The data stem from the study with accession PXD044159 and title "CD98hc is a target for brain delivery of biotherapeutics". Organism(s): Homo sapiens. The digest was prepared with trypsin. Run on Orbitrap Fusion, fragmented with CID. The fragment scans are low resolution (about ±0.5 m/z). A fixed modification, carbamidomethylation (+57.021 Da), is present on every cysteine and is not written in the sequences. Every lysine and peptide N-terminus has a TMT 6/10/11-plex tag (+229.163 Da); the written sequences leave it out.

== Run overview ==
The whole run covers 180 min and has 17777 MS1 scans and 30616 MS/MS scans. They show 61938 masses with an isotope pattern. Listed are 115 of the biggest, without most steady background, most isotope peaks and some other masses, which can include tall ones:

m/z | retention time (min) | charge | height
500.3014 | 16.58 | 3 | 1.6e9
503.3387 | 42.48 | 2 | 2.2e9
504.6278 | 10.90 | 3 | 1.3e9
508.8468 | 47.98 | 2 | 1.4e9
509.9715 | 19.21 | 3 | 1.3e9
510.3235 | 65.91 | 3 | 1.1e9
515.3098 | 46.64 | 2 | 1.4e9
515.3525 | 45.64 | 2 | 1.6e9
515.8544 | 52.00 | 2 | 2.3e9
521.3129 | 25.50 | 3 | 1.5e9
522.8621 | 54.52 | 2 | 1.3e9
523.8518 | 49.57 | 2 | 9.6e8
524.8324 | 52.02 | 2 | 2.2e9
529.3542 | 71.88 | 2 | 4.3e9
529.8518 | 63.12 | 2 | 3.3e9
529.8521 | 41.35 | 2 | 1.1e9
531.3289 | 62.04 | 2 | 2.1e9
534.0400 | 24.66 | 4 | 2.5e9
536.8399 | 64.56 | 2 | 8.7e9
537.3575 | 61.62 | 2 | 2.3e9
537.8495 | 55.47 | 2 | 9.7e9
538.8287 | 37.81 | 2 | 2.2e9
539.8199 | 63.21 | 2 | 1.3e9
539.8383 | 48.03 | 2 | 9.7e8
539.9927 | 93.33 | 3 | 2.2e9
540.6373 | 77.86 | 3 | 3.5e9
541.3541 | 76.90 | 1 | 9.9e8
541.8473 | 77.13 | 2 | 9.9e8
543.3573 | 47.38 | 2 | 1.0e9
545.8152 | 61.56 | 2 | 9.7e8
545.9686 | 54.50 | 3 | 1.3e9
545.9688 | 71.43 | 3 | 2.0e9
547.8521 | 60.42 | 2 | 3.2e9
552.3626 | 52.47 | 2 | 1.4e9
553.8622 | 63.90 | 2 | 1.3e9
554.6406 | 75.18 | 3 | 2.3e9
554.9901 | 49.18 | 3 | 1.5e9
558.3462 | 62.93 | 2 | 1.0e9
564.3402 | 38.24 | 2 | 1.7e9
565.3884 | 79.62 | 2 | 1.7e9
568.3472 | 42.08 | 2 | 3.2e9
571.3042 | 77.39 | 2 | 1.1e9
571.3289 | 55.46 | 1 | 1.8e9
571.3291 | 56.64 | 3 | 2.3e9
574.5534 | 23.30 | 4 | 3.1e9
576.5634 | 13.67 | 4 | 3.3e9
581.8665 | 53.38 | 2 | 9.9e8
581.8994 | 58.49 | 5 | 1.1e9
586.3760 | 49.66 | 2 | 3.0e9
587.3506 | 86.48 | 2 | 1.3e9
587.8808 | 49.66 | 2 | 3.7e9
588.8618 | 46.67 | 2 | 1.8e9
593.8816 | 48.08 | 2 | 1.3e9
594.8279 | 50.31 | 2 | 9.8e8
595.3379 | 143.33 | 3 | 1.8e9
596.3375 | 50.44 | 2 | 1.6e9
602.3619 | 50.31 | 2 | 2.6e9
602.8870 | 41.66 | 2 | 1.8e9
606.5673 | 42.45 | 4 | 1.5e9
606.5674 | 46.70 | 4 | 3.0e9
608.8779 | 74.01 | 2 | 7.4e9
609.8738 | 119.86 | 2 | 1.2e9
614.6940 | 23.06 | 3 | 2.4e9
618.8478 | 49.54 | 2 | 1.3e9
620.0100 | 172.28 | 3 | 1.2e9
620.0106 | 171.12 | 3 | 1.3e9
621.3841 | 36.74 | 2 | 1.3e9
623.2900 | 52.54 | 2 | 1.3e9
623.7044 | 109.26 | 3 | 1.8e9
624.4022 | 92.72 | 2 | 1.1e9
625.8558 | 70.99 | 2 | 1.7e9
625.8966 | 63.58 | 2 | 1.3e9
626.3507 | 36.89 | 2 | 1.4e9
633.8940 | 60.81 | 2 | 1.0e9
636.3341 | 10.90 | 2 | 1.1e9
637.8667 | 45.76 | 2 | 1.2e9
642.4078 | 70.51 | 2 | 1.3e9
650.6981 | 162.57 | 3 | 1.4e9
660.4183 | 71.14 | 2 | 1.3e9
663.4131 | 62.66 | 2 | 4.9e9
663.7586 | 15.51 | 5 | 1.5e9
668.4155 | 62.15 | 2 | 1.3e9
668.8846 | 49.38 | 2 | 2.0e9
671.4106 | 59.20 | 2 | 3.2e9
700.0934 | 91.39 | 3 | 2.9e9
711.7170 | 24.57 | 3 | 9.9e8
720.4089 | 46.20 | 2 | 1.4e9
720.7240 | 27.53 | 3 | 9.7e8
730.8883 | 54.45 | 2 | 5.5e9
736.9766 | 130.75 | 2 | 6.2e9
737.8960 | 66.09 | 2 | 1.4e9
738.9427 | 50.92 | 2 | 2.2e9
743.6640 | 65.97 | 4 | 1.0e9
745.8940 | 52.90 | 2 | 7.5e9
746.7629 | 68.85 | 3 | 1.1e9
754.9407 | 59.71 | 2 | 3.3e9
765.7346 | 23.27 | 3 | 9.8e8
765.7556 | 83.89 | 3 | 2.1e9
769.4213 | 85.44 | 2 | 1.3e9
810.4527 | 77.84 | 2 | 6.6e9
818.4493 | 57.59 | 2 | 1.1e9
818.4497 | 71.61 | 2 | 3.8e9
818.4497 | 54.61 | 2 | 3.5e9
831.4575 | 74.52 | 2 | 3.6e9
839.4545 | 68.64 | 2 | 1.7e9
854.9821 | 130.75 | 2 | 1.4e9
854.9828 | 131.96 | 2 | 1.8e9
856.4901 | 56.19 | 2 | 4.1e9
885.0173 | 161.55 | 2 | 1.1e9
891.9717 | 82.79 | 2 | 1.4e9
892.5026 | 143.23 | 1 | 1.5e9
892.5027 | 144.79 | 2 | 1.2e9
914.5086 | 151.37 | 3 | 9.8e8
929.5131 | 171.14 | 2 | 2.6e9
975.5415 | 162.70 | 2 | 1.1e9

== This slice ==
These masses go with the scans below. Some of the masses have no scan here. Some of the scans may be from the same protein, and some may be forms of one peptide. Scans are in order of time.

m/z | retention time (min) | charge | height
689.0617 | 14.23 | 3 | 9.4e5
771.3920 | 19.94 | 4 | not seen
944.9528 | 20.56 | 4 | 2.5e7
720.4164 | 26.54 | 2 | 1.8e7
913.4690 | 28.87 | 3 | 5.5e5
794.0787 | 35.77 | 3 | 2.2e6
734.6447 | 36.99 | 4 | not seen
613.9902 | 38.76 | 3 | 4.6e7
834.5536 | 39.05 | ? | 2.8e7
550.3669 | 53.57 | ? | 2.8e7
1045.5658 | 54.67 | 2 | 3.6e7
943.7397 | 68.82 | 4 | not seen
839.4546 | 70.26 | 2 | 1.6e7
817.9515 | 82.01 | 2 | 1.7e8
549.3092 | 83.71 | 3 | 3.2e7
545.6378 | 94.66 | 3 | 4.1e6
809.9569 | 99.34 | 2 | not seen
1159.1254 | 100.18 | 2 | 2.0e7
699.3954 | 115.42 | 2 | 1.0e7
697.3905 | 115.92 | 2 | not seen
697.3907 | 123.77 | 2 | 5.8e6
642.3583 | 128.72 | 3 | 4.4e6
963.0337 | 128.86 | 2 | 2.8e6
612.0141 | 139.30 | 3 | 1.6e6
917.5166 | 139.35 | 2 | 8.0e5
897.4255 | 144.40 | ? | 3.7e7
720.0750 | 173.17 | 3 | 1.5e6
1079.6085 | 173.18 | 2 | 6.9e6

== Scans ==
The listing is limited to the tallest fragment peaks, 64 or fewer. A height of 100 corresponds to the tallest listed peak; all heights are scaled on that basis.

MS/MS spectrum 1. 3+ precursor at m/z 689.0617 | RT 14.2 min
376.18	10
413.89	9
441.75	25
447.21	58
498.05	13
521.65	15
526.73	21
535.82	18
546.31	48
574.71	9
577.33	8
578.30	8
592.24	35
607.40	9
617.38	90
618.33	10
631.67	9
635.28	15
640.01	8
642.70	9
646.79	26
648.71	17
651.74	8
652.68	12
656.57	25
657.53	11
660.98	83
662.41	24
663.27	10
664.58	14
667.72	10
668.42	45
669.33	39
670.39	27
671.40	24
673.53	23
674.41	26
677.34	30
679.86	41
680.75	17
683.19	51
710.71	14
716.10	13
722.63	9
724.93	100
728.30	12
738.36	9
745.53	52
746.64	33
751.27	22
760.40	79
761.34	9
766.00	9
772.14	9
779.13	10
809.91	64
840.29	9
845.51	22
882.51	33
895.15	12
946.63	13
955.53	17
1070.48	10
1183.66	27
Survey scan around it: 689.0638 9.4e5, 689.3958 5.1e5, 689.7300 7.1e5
Peptide call: RGSNTTSHLHQAVAK, 99%
Interpreted peaks: y1 (376.18); y2 (447.21); y3 (546.31); y4 (617.38); y5 (745.53); y6 (882.51); y6(2+) (441.75); b8 (1070.48); b8(2+) (535.82); b9 (1183.66); b9(2+) (592.24); b11(2+) (724.93); b12(2+) (760.40); b13(2+) (809.91); b14(2+) (845.51); b8-18(2+) (526.73); y10(2+) or b10(2+) (660.98); prec-18(3+) (683.19); y4 iso1 (618.33)

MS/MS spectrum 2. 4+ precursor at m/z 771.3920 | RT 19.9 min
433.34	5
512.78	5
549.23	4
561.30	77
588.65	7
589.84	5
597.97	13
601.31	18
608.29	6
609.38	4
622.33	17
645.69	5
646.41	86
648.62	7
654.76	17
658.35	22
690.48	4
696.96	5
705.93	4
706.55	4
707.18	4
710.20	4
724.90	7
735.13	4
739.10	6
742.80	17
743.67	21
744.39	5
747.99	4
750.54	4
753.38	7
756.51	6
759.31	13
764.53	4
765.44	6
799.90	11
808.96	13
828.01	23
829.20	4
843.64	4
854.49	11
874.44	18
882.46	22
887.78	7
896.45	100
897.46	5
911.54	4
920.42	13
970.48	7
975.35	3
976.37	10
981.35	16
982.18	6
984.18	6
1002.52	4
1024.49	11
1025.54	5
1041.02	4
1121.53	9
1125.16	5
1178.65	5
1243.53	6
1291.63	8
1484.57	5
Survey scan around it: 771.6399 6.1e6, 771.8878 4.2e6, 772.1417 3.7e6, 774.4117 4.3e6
Peptide call: GDRGENGSP[+15.9949]GAP[+15.9949]GAP[+15.9949]GHP[+15.9949]GPP[+15.9949]GPVGPAGK, 70%
Interpreted peaks: y2 (433.34); y4 (601.31); y5 (658.35); y7 (854.49); y8 (911.54); y9 (1024.49); y9(2+) (512.78); y10 (1121.53); y10(2+) (561.30); y11 (1178.65); y12 (1291.63); y12(2+) (646.41); y15(2+) (799.90); y18(2+) (920.42); y21(2+) (1041.02); b5 (744.39); b8 (1002.52); b11 (1243.53); b11(2+) (622.33); b14 (1484.57); b14(2+) (742.80); b16(2+) (828.01); b17(2+) (896.45); b17(3+) (597.97); b19(2+) (981.35); b19(3+) (654.76); b24(3+) (808.96); y14(2+) or b22(3+) (743.67); y9 iso1 (1025.54)

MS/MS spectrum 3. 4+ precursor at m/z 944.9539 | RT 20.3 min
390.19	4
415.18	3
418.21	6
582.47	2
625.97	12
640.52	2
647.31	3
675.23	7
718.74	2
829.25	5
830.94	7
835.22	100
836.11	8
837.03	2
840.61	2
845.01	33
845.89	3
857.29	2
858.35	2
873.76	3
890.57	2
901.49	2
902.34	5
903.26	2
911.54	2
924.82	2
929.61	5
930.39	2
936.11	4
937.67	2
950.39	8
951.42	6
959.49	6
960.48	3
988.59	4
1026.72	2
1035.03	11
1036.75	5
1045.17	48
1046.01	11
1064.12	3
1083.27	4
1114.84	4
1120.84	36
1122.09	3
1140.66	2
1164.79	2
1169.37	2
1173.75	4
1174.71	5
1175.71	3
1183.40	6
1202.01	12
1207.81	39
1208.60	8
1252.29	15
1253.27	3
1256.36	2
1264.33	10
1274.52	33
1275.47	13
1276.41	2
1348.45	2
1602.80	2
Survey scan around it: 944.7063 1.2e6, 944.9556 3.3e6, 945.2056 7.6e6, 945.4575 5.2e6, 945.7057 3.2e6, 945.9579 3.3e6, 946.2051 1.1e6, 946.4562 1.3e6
Peptide call: GMP[+15.9949]GSP[+15.9949]GGP[+15.9949]GSDGKP[+15.9949]GP[+15.9949]PGSQGESGRP[+15.9949]GP[+15.9949]PGPSGPR, 50% or GM[+15.9949]PGSP[+15.9949]GGP[+15.9949]GSDGKP[+15.9949]GPP[+15.9949]GSQGESGRP[+15.9949]GP[+15.9949]PGPSGPR, 10% or GM[+15.9949]PGSP[+15.9949]GGP[+15.9949]GSDGKP[+15.9949]GP[+15.9949]PGSQGESGRP[+15.9949]GPP[+15.9949]GPSGPR, 10%
The doubt is over which residue is modified.
Interpreted peaks (first sequence): y10 (950.39); y13(2+) (625.97); y21(2+) (988.59); y22(2+) (1045.17); y24(2+) (1252.29); y24(3+) (835.22); y34(3+) (1120.84); b2 (418.21); b5 (675.23); b8 (902.34); b12 (1274.52); b14(2+) (845.01); b15(2+) (901.49); b23(2+) (1264.33); a2 (390.19); a5 (647.31); b18(2+) or y31(3+) (1035.03); b8 iso1 (903.26); b12 iso1 (1275.47)

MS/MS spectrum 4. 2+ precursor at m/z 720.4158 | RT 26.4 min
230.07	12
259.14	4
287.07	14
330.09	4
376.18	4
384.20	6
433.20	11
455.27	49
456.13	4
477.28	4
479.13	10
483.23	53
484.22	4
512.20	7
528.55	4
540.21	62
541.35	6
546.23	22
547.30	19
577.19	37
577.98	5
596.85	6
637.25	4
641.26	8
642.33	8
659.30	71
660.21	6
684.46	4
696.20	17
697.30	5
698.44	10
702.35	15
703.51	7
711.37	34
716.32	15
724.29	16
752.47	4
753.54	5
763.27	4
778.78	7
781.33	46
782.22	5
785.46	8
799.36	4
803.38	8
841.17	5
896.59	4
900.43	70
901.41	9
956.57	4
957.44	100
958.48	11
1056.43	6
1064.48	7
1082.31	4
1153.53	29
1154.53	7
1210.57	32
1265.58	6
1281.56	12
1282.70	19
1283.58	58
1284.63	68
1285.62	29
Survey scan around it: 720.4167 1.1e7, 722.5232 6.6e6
Peptide call: GPVGPSGP[+15.9949]P[+15.9949]GK, 90%
Interpreted peaks: y1 (376.18); y2 (433.20); y3 (546.23); y4 (659.30); y5 (716.32); y6 (803.38); y7 (900.43); y8 (957.44); y8(2+) (479.13); y9 (1056.43); y10 (1153.53); y10(2+) (577.19); b1 (287.07); b2 (384.20); b3 (483.23); b4 (540.21); b5 (637.25); b6 (724.29); b7 (781.33); b10 (1064.48); y4-18 (641.26); b7-18 (763.27); a1 (259.14); a3 (455.27); a4 (512.20); prec-18(2+) (711.37); b3 iso1 (484.22); b4 iso1 (541.35); y4 iso1 (660.21); b7 iso1 (782.22); y7 iso1 (901.41); y8 iso1 (958.48); y10 iso1 (1154.53)

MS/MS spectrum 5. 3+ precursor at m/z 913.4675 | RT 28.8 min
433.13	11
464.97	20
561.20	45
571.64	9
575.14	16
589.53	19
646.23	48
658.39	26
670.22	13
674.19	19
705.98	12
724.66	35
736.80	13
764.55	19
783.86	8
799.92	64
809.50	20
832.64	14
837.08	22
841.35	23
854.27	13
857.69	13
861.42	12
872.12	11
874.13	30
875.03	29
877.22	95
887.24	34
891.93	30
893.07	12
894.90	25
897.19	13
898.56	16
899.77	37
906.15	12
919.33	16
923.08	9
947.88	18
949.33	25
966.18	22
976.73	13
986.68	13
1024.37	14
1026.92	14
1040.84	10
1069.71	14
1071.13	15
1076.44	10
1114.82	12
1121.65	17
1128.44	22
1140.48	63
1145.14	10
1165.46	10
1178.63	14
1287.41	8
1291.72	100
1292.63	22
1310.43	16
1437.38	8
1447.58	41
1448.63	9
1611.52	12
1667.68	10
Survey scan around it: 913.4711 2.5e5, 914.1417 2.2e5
Peptide call: GENGSP[+15.9949]GAPGAP[+15.9949]GHP[+15.9949]GPP[+15.9949]GPVGPAGK, 40% or GENGSPGAP[+15.9949]GAP[+15.9949]GHP[+15.9949]GPP[+15.9949]GPVGPAGK, 30%
The doubt is over which residue is modified.
Interpreted peaks (first sequence): y2 (433.13); y5 (658.39); y10 (1121.65); y10(2+) (561.20); y11 (1178.63); y12 (1291.72); y15(2+) (799.92); y19(2+) (947.88); y20(2+) (976.73); y22(2+) (1076.44); b5 (674.19); b11 (1140.48); b13 (1310.43); b14 (1447.58); b14(2+) (724.66); b16(2+) (809.50); b21(2+) (1040.84); b22(2+) (1069.71); y12(2+) or a5 (646.23); y12 iso1 (1292.63); b14 iso1 (1448.63)

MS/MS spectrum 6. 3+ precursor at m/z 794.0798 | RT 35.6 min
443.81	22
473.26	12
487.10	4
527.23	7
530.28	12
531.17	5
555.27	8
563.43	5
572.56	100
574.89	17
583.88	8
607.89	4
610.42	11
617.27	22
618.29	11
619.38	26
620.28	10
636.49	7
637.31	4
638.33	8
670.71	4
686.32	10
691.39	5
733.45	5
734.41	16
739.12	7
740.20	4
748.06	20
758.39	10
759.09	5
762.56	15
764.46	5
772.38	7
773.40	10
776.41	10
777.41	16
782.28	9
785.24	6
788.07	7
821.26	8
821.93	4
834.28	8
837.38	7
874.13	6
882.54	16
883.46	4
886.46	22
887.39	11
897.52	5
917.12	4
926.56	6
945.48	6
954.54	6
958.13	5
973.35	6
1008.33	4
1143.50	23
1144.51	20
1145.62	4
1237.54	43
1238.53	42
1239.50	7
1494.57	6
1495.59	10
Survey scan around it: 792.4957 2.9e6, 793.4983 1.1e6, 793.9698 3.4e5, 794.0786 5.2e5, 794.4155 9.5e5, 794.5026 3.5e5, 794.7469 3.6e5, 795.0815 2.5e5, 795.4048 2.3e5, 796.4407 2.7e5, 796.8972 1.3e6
Peptide call: DGPP[+15.9949]GPAGNTGAP[+15.9949]GSP[+15.9949]GVSGPK, 65%
Interpreted peaks: y2 (473.26); y3 (530.28); y4 (617.27); y6 (773.40); y7 (886.46); y7(2+) (443.81); y8 (973.35); y10 (1143.50); y10(2+) (572.56); y11(2+) (607.89); y12(2+) (636.49); y15(2+) (772.38); b7 (837.38); b9 (1008.33); b11(2+) (583.88); b12 (1237.54); b12(2+) (619.38); b15 (1494.57); b15(2+) (748.06); b18(2+) (882.54); b20(2+) (954.54); b11-18(2+) (574.89); b12-18(2+) (610.42); b20-18(2+) (945.48); y3 iso1 (531.17); y4 iso1 (618.29); y7 iso1 (887.39); y10 iso1 (1144.51); b12 iso1 (1238.53)

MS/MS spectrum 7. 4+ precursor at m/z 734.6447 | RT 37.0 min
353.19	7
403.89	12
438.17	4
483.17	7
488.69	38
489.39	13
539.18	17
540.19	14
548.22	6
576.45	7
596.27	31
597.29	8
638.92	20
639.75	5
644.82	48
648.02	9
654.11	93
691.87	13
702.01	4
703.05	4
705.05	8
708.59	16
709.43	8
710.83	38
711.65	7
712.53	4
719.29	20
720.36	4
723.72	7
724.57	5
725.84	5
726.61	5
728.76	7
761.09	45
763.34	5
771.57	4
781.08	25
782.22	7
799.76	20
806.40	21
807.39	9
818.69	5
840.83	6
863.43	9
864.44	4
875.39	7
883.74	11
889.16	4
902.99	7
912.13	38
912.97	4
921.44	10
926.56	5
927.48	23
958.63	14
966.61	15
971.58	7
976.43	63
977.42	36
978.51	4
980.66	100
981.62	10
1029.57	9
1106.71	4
Peptide call: GPVGPSGPP[+15.9949]GKDGTSGHP[+15.9949]GPIGPP[+15.9949]GPR, 65%
Interpreted peaks: y5 (539.18); y6 (596.27); y8 (806.40); y8(2+) (403.89); y9 (863.43); y10 (976.43); y10(2+) (488.69); y15(2+) (708.59); y19(2+) (1029.57); y20(3+) (719.29); y21(2+) (1106.71); b3 (483.17); b12(2+) (761.09); b16(2+) (912.13); b17(2+) (980.66); b17(3+) (654.11); b18(3+) (691.87); b19(3+) (710.83); b26(3+) (921.44); b7-18 (763.34); b22(3+) or y23(3+) (799.76); y26(3+) or b15(2+) (883.74); y6 iso1 (597.29); y8 iso1 (807.39); y9 iso1 (864.44); y10 iso1 (977.42)

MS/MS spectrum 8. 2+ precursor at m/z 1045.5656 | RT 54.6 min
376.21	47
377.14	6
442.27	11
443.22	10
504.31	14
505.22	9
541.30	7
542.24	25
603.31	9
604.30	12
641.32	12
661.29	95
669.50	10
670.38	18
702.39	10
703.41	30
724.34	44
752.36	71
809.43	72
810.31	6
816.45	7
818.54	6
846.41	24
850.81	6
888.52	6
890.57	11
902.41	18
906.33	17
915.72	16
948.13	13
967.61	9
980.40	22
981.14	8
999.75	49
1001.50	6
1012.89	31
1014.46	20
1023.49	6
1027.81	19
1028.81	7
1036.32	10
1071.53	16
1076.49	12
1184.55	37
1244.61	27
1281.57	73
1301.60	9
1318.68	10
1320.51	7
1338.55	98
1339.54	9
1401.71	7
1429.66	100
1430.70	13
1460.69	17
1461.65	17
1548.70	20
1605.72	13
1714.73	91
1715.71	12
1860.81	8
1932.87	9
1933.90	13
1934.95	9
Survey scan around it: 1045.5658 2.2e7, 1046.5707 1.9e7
Peptide call: GPTGPIGPP[+15.9949]GPAGQP[+15.9949]GDK, 75%
Interpreted peaks: y1 (376.21); y4 (661.29); y6 (846.41); y8 (1014.46); y9 (1071.53); y10 (1184.55); y11 (1281.57); y11(2+) (641.32); y12 (1338.55); y14 (1548.70); y15 (1605.72); y17(2+) (902.41); b4 (542.24); b6 (752.36); b7 (809.43); b8 (906.33); b10 (1076.49); b12 (1244.61); b13 (1301.60); b14 (1429.66); b17 (1714.73); y12-18 (1320.51); b8-18 (888.52); b9-18 (1001.50); a6 (724.34); a14 (1401.71); prec-18(2+) (1036.32); y1 iso1 (377.14); b7 iso1 (810.31); y12 iso1 (1339.54); b14 iso1 (1430.70); b17 iso1 (1715.71)

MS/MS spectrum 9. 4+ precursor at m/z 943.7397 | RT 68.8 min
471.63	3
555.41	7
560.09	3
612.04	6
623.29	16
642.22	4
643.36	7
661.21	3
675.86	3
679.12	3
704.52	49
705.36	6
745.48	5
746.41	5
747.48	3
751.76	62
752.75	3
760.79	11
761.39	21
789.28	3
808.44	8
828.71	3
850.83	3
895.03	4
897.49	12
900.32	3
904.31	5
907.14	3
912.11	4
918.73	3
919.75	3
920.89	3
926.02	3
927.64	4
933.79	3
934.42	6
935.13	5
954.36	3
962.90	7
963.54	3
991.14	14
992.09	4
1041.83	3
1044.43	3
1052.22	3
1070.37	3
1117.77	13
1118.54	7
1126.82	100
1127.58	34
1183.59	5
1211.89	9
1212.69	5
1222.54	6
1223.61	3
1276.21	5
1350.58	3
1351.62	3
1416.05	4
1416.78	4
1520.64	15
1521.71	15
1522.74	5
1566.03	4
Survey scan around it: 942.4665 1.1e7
Peptide call: GDTGPP[+15.9949]GPQGLQGLP[+15.9949]GTGGPP[+15.9949]GENGKP[+15.9949]GEP[+15.9949]GPK, 30%
Interpreted peaks: y4 (643.36); y16(2+) (991.14); y19(2+) (1126.82); y19(3+) (751.76); y21(2+) (1211.89); b4 (560.09); b11 (1222.54); b12 (1350.58); b13(2+) (704.52); b14 (1520.64); b14(2+) (760.79); y19-18(2+) (1117.77); y21(3+) or b15-18(2+) (808.44); b11 iso1 (1223.61); b14 iso1 (1521.71)

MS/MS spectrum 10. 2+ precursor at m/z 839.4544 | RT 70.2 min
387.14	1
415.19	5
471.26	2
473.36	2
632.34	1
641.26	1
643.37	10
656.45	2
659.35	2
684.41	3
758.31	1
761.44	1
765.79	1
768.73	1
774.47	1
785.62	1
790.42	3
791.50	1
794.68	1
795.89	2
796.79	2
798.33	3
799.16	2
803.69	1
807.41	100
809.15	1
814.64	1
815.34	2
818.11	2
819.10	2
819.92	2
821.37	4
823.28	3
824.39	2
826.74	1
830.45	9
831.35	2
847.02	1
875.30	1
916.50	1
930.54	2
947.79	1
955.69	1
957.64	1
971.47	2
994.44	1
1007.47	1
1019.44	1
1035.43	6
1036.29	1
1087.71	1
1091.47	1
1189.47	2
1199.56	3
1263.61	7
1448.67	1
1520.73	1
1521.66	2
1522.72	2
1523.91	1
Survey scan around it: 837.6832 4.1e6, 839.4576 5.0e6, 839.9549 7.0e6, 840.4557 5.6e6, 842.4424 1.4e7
Peptide call: GQP[+15.9949]GVM[+15.9949]GFP[+15.9949]GPK, 70% or GQP[+15.9949]GVM[+15.9949]GFPGP[+15.9949]K, 5%
The doubt is over which residue is modified.
Interpreted peaks (first sequence): y2 (473.36); y4 (643.37); y5 (790.42); y10 (1263.61); b2 (415.19); b5 (684.41); b8 (1035.43); y5 iso1 (791.50); b8 iso1 (1036.29)

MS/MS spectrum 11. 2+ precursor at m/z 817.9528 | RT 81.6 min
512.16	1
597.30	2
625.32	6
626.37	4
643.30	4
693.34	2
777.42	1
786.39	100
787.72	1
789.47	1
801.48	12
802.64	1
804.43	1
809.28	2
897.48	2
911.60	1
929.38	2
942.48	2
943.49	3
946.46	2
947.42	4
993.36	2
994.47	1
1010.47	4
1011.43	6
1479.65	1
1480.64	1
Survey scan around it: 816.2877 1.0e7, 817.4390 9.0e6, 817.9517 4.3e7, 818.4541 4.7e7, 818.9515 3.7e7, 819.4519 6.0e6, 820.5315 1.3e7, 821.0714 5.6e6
Peptide call: GPAGIP[+15.9949]GFP[+15.9949]GM[+15.9949]K, 40%
Interpreted peaks: y4 (693.34); y7 (1010.47); b5 (625.32); b8 (942.48); y7-17 (993.36); b7-18 (777.42); a5 (597.30); y7-17 iso1 (994.47)

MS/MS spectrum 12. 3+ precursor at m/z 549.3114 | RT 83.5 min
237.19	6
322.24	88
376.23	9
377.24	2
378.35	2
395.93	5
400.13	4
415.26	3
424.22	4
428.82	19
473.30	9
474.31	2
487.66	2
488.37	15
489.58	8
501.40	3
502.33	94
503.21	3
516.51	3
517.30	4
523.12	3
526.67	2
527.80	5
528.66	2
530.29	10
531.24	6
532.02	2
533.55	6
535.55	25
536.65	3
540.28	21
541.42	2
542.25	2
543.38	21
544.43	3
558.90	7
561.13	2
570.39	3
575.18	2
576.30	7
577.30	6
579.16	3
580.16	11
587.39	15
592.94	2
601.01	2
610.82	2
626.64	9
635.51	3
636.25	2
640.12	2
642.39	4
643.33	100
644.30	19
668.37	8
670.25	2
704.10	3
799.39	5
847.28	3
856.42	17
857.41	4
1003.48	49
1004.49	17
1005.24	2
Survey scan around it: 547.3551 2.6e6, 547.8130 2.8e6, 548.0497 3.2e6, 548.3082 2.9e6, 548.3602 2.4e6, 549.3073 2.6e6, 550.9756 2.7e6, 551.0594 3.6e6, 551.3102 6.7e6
Peptide call: GQPGVMGFP[+15.9949]GPK, 90%
Interpreted peaks: y1 (376.23); y2 (473.30); y3 (530.29); y4 (643.33); y4(2+) (322.24); y6(2+) (424.22); b2 (415.26); b5 (668.37); b6 (799.39); b7 (856.42); b7(2+) (428.82); b8 (1003.48); b8(2+) (502.33); b10(2+) (587.39); prec-18(3+) (543.38); y1 iso1 (377.24); y2 iso1 (474.31); y4 iso1 (644.30); b7 iso1 (857.41); b8 iso1 (1004.49)

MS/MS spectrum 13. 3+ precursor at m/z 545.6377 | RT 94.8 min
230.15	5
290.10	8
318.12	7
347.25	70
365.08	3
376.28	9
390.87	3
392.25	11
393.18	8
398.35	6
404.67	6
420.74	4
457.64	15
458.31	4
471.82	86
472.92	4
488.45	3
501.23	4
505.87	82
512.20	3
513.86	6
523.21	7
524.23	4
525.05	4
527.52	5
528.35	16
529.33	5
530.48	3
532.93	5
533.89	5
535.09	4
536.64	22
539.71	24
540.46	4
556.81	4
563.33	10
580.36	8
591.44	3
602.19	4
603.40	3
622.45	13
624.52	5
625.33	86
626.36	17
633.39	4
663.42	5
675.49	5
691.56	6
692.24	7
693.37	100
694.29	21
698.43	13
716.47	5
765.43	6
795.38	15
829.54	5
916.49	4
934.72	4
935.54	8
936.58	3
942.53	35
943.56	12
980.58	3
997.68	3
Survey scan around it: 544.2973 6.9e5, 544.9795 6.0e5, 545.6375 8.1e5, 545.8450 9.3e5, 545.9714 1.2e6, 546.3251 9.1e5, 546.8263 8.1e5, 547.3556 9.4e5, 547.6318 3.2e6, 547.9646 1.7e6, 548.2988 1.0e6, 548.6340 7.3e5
Peptide call: GPAGIP[+15.9949]GFP[+15.9949]GM[+15.9949]K, 75%
Interpreted peaks: y1 (376.28); y2 (523.21); y3 (580.36); y4 (693.37); y4(2+) (347.25); y5(2+) (420.74); y7(2+) (505.87); b5 (625.33); b7 (795.38); b7(2+) (398.35); b8 (942.53); b8(2+) (471.82); b9(2+) (528.35); b10(2+) (556.81); y3-17 (563.33); prec-18(3+) (539.71); y4 iso1 (694.29); b8 iso1 (943.56)

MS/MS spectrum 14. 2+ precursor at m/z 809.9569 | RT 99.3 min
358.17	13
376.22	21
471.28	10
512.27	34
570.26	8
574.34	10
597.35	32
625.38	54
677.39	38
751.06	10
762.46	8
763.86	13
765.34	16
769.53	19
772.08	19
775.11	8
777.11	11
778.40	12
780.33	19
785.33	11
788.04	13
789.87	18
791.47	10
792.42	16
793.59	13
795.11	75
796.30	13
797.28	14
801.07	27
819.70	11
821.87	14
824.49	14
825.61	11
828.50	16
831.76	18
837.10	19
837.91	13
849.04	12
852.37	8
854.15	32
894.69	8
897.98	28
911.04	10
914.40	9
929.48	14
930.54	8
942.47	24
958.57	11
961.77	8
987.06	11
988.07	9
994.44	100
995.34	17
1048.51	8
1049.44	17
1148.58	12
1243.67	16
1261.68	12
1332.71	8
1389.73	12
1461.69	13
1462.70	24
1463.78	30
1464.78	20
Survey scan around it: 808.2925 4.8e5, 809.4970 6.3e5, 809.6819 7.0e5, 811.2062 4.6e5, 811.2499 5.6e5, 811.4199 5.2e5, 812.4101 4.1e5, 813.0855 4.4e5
Peptide call: GPAGIP[+15.9949]GFP[+15.9949]GMK, 60% or GPAGIP[+15.9949]GFPGM[+15.9949]K, 5%
The doubt is over which residue is modified.
Interpreted peaks (first sequence): y1 (376.22); y4 (677.39); y5 (824.49); y7 (994.44); y11 (1332.71); b4 (512.27); b5 (625.38); b8 (942.47); b11 (1243.67); y1-18 (358.17); a5 (597.35); prec-18(2+) (801.07); y7 iso1 (995.34)

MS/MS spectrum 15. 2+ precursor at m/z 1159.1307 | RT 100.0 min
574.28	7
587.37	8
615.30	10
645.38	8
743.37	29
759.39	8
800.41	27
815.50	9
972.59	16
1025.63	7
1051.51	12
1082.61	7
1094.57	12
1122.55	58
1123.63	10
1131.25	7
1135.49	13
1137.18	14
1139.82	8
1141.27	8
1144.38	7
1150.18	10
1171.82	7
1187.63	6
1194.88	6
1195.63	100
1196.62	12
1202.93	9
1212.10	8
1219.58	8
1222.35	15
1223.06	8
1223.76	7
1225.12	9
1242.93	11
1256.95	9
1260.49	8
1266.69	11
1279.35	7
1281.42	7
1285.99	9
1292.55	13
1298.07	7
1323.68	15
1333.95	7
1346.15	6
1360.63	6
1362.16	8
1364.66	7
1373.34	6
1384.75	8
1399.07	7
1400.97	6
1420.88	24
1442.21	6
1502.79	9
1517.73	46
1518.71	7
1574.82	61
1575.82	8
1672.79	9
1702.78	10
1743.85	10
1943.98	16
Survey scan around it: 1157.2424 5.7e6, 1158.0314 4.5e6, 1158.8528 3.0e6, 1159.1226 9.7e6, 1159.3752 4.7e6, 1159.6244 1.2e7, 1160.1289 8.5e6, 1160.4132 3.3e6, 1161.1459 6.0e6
Peptide call: GSP[+15.9949]GAQGPPGAP[+15.9949]GPLGIAGITGAR, 70%
Interpreted peaks: y6 (574.28); y7 (645.38); y9 (815.50); y11 (1025.63); y12 (1082.61); y13 (1195.63); y14 (1266.69); y15 (1323.68); y16 (1420.88); y17 (1517.73); y17(2+) (759.39); y18 (1574.82); y19 (1702.78); y22 (1943.98); y22(2+) (972.59); b5 (615.30); b6 (743.37); b7 (800.41); b10 (1051.51); b11 (1122.55); b13 (1292.55); b15 (1502.79); b17 (1672.79); b18 (1743.85); a5 (587.37); a11 (1094.57); prec-18(2+) (1150.18); b11 iso1 (1123.63); y13 iso1 (1196.62); y17 iso1 (1518.71); y18 iso1 (1575.82)

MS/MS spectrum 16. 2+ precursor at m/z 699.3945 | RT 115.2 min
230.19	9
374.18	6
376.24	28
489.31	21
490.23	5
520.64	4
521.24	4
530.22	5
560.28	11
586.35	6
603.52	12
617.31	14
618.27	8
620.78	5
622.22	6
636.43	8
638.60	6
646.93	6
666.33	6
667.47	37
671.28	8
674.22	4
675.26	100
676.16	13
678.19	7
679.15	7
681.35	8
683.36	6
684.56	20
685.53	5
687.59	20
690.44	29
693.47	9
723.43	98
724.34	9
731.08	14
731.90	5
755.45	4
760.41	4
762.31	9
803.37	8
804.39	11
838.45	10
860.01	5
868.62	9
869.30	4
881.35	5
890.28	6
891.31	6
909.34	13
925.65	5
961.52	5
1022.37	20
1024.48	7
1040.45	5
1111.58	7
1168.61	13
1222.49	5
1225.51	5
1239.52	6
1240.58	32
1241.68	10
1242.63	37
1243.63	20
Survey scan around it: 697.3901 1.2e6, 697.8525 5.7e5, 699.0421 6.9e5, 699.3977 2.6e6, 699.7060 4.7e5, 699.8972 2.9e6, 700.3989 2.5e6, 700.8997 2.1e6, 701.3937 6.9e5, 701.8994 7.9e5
Peptide call: GSWDSFLK, 99%
Interpreted peaks: y1 (376.24); y2 (489.31); y3 (636.43); y4 (723.43); y5 (838.45); y6 (1024.48); y7 (1111.58); b2 (374.18); b3 (560.28); b4 (675.26); b5 (762.31); b6 (909.34); b7 (1022.37); b6-18 (891.31); a6 (881.35); prec-18(2+) (690.44); y2 iso1 (490.23); b4 iso1 (676.16); y4 iso1 (724.34)

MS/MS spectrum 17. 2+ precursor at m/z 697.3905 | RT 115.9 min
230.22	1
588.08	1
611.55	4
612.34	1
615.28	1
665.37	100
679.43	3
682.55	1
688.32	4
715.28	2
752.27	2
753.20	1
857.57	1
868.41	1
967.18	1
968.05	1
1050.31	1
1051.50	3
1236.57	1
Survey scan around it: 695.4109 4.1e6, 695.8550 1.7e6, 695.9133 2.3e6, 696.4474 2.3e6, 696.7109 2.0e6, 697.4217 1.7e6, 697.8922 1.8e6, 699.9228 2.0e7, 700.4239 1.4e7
Peptide call: SAVVEM[+15.9949]LIMR, 35% or SAVVEMLIM[+15.9949]R, 25%
The doubt is over which residue is modified.
Interpreted peaks (first sequence): y5 (679.43); prec-18(2+) (688.32)

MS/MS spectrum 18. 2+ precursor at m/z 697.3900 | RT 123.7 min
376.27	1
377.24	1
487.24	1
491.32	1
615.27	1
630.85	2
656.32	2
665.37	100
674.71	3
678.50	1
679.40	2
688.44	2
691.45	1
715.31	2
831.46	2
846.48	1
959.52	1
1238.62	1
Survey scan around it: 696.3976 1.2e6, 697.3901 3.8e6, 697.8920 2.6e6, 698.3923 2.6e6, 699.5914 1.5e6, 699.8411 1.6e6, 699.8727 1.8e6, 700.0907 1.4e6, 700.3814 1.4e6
Peptide call: SAVVEMLIM[+15.9949]R, 90%
Interpreted peaks: y5 (679.40); b3 (487.24); b5 (715.31); b6 (846.48); b7 (959.52); prec-18(2+) (688.44)

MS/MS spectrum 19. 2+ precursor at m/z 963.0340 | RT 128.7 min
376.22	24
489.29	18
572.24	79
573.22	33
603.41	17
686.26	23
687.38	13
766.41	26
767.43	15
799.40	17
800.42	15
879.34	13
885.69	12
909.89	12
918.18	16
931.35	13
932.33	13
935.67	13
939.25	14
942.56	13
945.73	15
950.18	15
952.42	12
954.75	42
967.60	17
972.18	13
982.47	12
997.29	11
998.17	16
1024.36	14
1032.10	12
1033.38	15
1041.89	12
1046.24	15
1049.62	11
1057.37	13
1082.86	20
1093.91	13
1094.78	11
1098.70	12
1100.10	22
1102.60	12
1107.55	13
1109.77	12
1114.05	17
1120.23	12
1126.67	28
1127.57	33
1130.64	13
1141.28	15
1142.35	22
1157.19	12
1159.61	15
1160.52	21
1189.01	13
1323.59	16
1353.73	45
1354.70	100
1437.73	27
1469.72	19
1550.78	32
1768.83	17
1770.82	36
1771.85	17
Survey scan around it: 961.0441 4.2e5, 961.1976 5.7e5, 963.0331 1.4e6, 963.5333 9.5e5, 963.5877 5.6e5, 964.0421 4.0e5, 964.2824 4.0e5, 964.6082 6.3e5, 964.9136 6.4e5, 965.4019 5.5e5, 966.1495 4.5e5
Peptide call: GGLDNICSIYNLK, 99%
Interpreted peaks: y1 (376.22); y2 (489.29); y3 (603.41); y4 (766.41); y7 (1126.67); y9 (1353.73); b4 (572.24); b5 (686.26); b6 (799.40); b9 (1159.61); b4 iso1 (573.22); b5 iso1 (687.38); y4 iso1 (767.43)

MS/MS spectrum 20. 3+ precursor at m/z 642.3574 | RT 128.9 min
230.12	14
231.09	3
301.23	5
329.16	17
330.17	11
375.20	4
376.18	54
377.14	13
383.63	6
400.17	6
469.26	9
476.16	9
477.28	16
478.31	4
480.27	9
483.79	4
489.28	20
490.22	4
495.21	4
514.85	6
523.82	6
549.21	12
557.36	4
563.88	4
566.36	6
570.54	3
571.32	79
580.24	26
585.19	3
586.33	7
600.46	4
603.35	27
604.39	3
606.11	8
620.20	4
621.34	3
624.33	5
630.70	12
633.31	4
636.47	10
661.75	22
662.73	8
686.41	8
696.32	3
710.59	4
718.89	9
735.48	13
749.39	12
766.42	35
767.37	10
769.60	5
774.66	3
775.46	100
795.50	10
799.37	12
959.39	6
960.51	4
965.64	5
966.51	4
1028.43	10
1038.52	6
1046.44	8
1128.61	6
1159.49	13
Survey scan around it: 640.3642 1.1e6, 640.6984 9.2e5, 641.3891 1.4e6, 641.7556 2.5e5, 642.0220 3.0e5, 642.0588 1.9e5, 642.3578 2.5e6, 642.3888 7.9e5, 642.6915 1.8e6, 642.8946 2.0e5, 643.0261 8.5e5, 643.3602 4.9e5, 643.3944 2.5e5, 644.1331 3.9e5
Same neutral mass as scan 19, in a different charge state and at about the same time. Shared peaks include that scan's b5, b6, b9, y1, y2, y3 and y4.
Peptide call: GGLDNICSIYNLK, 99%
Interpreted peaks: y1 (376.18); y2 (489.28); y3 (603.35); y4 (766.42); y4(2+) (383.63); y6(2+) (483.79); y7(2+) (563.88); y8(2+) (620.20); b5 (686.41); b6 (799.37); b6(2+) (400.17); b7 (959.39); b7(2+) (480.27); b8 (1046.44); b8(2+) (523.82); b9 (1159.49); b9(2+) (580.24); b10(2+) (661.75); b11(2+) (718.89); b12(2+) (775.46); y3-17 (586.33); y4-17 (749.39); b8-18 (1028.43); b9-18(2+) (571.32); prec-18(3+) (636.47); y1 iso1 (377.14); y2 iso1 (490.22); y3 iso1 (604.39); y4 iso1 (767.37); b7 iso1 (960.51)

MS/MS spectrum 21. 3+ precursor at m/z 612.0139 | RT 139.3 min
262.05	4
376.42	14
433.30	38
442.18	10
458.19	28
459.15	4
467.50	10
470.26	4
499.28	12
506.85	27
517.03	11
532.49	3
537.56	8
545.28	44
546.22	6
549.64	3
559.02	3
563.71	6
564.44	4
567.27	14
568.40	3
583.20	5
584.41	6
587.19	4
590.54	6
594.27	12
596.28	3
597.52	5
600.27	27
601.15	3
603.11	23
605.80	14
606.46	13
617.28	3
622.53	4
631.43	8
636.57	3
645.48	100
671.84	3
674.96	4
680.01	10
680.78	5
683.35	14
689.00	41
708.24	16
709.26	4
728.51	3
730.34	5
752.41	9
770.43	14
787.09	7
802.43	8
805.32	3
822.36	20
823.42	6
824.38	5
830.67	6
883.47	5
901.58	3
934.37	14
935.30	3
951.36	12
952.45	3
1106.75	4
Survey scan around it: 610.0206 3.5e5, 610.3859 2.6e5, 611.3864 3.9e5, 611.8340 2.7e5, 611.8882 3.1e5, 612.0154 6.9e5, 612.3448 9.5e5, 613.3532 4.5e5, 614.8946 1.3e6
Peptide call: GLVIASLENYSPVSR, 99%
Interpreted peaks: y2 (262.05); y4 (458.19); y5 (545.28); y6 (708.24); y7 (822.36); y8 (951.36); b3 (499.28); b5 (683.35); b6 (770.43); b7 (883.47); b7(2+) (442.18); b8(2+) (506.85); b10(2+) (645.48); b11(2+) (689.00); y7-17 (805.32); y8-17 (934.37); y10-18(2+) (567.27); b4-18 (594.27); b6-18 (752.41); b7-18(2+) (433.30); b11-18(2+) (680.01); a4 (584.41); y4 iso1 (459.15); y5 iso1 (546.22); y6 iso1 (709.26); y7 iso1 (823.42); y8-17 iso1 (935.30); y8 iso1 (952.45)

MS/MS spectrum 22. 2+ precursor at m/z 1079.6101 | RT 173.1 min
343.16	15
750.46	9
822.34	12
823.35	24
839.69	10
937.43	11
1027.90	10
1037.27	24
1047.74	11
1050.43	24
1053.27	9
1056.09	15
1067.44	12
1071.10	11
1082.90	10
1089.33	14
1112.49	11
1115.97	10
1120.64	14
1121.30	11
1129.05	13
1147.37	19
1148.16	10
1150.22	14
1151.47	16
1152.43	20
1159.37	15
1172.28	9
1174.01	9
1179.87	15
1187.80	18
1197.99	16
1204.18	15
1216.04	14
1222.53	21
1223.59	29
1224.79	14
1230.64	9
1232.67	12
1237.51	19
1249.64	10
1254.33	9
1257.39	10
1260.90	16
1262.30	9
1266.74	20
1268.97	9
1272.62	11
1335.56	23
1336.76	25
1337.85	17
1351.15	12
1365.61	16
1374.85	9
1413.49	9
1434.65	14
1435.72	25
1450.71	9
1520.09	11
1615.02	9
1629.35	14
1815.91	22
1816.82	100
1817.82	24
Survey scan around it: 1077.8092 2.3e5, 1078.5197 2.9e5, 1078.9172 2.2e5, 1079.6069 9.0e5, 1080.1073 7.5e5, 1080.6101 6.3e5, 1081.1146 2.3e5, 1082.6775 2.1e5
Peptide call: LPNGLVIASLENYSPVSR, 90%
Interpreted peaks: y7 (822.34); y10 (1151.47); y11 (1222.53); y12 (1335.56); y13 (1434.65); y17 (1815.91); b1 (343.16); b6 (823.35); b11 (1336.76); b12 (1450.71); b11 iso1 (1337.85)

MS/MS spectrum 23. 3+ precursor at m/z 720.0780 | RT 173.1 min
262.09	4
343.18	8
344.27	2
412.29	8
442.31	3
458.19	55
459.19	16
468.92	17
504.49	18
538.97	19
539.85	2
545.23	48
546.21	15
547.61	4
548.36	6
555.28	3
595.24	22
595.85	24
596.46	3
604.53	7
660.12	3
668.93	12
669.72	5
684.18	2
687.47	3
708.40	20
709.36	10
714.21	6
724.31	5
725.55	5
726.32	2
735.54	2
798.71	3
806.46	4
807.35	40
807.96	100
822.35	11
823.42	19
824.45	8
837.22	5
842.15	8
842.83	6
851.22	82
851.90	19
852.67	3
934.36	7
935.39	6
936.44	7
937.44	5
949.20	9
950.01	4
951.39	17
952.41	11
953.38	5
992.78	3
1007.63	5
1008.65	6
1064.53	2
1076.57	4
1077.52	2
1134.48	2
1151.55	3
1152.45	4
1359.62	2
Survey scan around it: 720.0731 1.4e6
Same neutral mass as scan 22, in a different charge state and at about the same time. Recurring here: that scan's b1, b6, y7 and y10.
Peptide call: LPNGLVIASLENYSPVSR, 90%
Interpreted peaks: y2 (262.09); y4 (458.19); y5 (545.23); y6 (708.40); y7 (822.35); y8 (951.39); y9 (1064.53); y10 (1151.55); b1 (343.18); b5 (724.31); b6 (823.42); b7 (936.44); b7(2+) (468.92); b8 (1007.63); b8(2+) (504.49); b10(2+) (604.53); b13(2+) (807.35); b14(2+) (851.22); b16(2+) (949.20); y8-17 (934.36); y10-17 (1134.48); b6-17 (806.46); b9-18 (1076.57); b9-18(2+) (538.97); b10-18(2+) (595.24); y4 iso1 (459.19); y5 iso1 (546.21); y6 iso1 (709.36); b6 iso1 (824.45); b7 iso1 (937.44); y8 iso1 (952.41); b9-18 iso1 (1077.52)

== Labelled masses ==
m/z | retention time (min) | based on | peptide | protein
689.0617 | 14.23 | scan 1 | RGSNTTSHLHQAVAK | UQCRC2
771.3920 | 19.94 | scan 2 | GDRGENGSP[+15.9949]GAP[+15.9949]GAP[+15.9949]GHP[+15.9949]GPP[+15.9949]GPVGPAGK (uncertain) | COL3A1, if the peptide is right
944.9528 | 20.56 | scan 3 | GMP[+15.9949]GSP[+15.9949]GGP[+15.9949]GSDGKP[+15.9949]GP[+15.9949]PGSQGESGRP[+15.9949]GP[+15.9949]PGPSGPR (uncertain) | COL3A1, if the peptide is right
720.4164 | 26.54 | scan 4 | GPVGPSGP[+15.9949]P[+15.9949]GK | COL3A1
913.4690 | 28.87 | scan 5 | GENGSP[+15.9949]GAPGAP[+15.9949]GHP[+15.9949]GPP[+15.9949]GPVGPAGK (only a guess) | COL3A1, if the peptide is right
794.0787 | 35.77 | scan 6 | DGPP[+15.9949]GPAGNTGAP[+15.9949]GSP[+15.9949]GVSGPK (uncertain) | COL3A1, if the peptide is right
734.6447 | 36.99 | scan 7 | GPVGPSGPP[+15.9949]GKDGTSGHP[+15.9949]GPIGPP[+15.9949]GPR (uncertain) | COL3A1, if the peptide is right
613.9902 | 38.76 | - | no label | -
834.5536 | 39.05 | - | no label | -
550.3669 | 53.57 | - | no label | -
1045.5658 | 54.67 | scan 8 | GPTGPIGPP[+15.9949]GPAGQP[+15.9949]GDK (uncertain) | COL3A1, if the peptide is right
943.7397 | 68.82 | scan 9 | GDTGPP[+15.9949]GPQGLQGLP[+15.9949]GTGGPP[+15.9949]GENGKP[+15.9949]GEP[+15.9949]GPK (only a guess) | COL3A1, if the peptide is right
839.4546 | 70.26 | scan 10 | GQP[+15.9949]GVM[+15.9949]GFP[+15.9949]GPK (uncertain) | COL3A1 (or a close relative), if the peptide is right
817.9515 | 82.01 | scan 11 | GPAGIP[+15.9949]GFP[+15.9949]GM[+15.9949]K (only a guess) | COL3A1, if the peptide is right
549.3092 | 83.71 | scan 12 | GQPGVMGFP[+15.9949]GPK | COL3A1 (or a close relative)
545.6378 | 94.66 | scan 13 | GPAGIP[+15.9949]GFP[+15.9949]GM[+15.9949]K (uncertain) | COL3A1, if the peptide is right
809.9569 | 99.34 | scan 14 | GPAGIP[+15.9949]GFP[+15.9949]GMK (uncertain) | COL3A1, if the peptide is right
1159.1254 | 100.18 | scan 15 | GSP[+15.9949]GAQGPPGAP[+15.9949]GPLGIAGITGAR (uncertain) | COL3A1, if the peptide is right
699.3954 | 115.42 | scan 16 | GSWDSFLK | GNB1 (or a close relative)
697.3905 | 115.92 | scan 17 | SAVVEM[+15.9949]LIMR (only a guess) | ILK, if the peptide is right
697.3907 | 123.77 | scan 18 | SAVVEMLIM[+15.9949]R | ILK
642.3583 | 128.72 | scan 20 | GGLDNICSIYNLK | GNB1 (or a close relative)
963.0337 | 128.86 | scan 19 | GGLDNICSIYNLK | GNB1 (or a close relative)
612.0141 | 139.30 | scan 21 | GLVIASLENYSPVSR | UQCRC2
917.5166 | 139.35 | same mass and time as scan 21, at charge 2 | GLVIASLENYSPVSR | UQCRC2
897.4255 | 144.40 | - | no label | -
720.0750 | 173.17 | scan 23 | LPNGLVIASLENYSPVSR | UQCRC2
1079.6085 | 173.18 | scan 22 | LPNGLVIASLENYSPVSR | UQCRC2

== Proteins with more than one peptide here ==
- Scans 1, 21, 22 and 23: 3 peptides of Cytochrome b-c1 complex subunit 2, mitochondrial (UQCRC2, P22695). These scans cover residues 43-60 and 301-315 of its 453 residues.
- Scans 4 and 12: 2 peptides of Collagen alpha-1(III) chain (COL3A1, P02461). These scans cover residues 573-584 and 1140-1150 of its 1466 residues. 1 of the peptides could also come from a close relative. Scans 2, 3, 5, 6, 7, 8, 9, 10, 11, 13, 14 and 15 may belong here too.
- Scans 16, 19 and 20: 2 peptides of Guanine nucleotide-binding protein G(I)/G(S)/G(T) subunit beta-1 (GNB1, P62873). These scans cover residues 115-127 and 330-337 of its 340 residues. Each could also come from a close relative.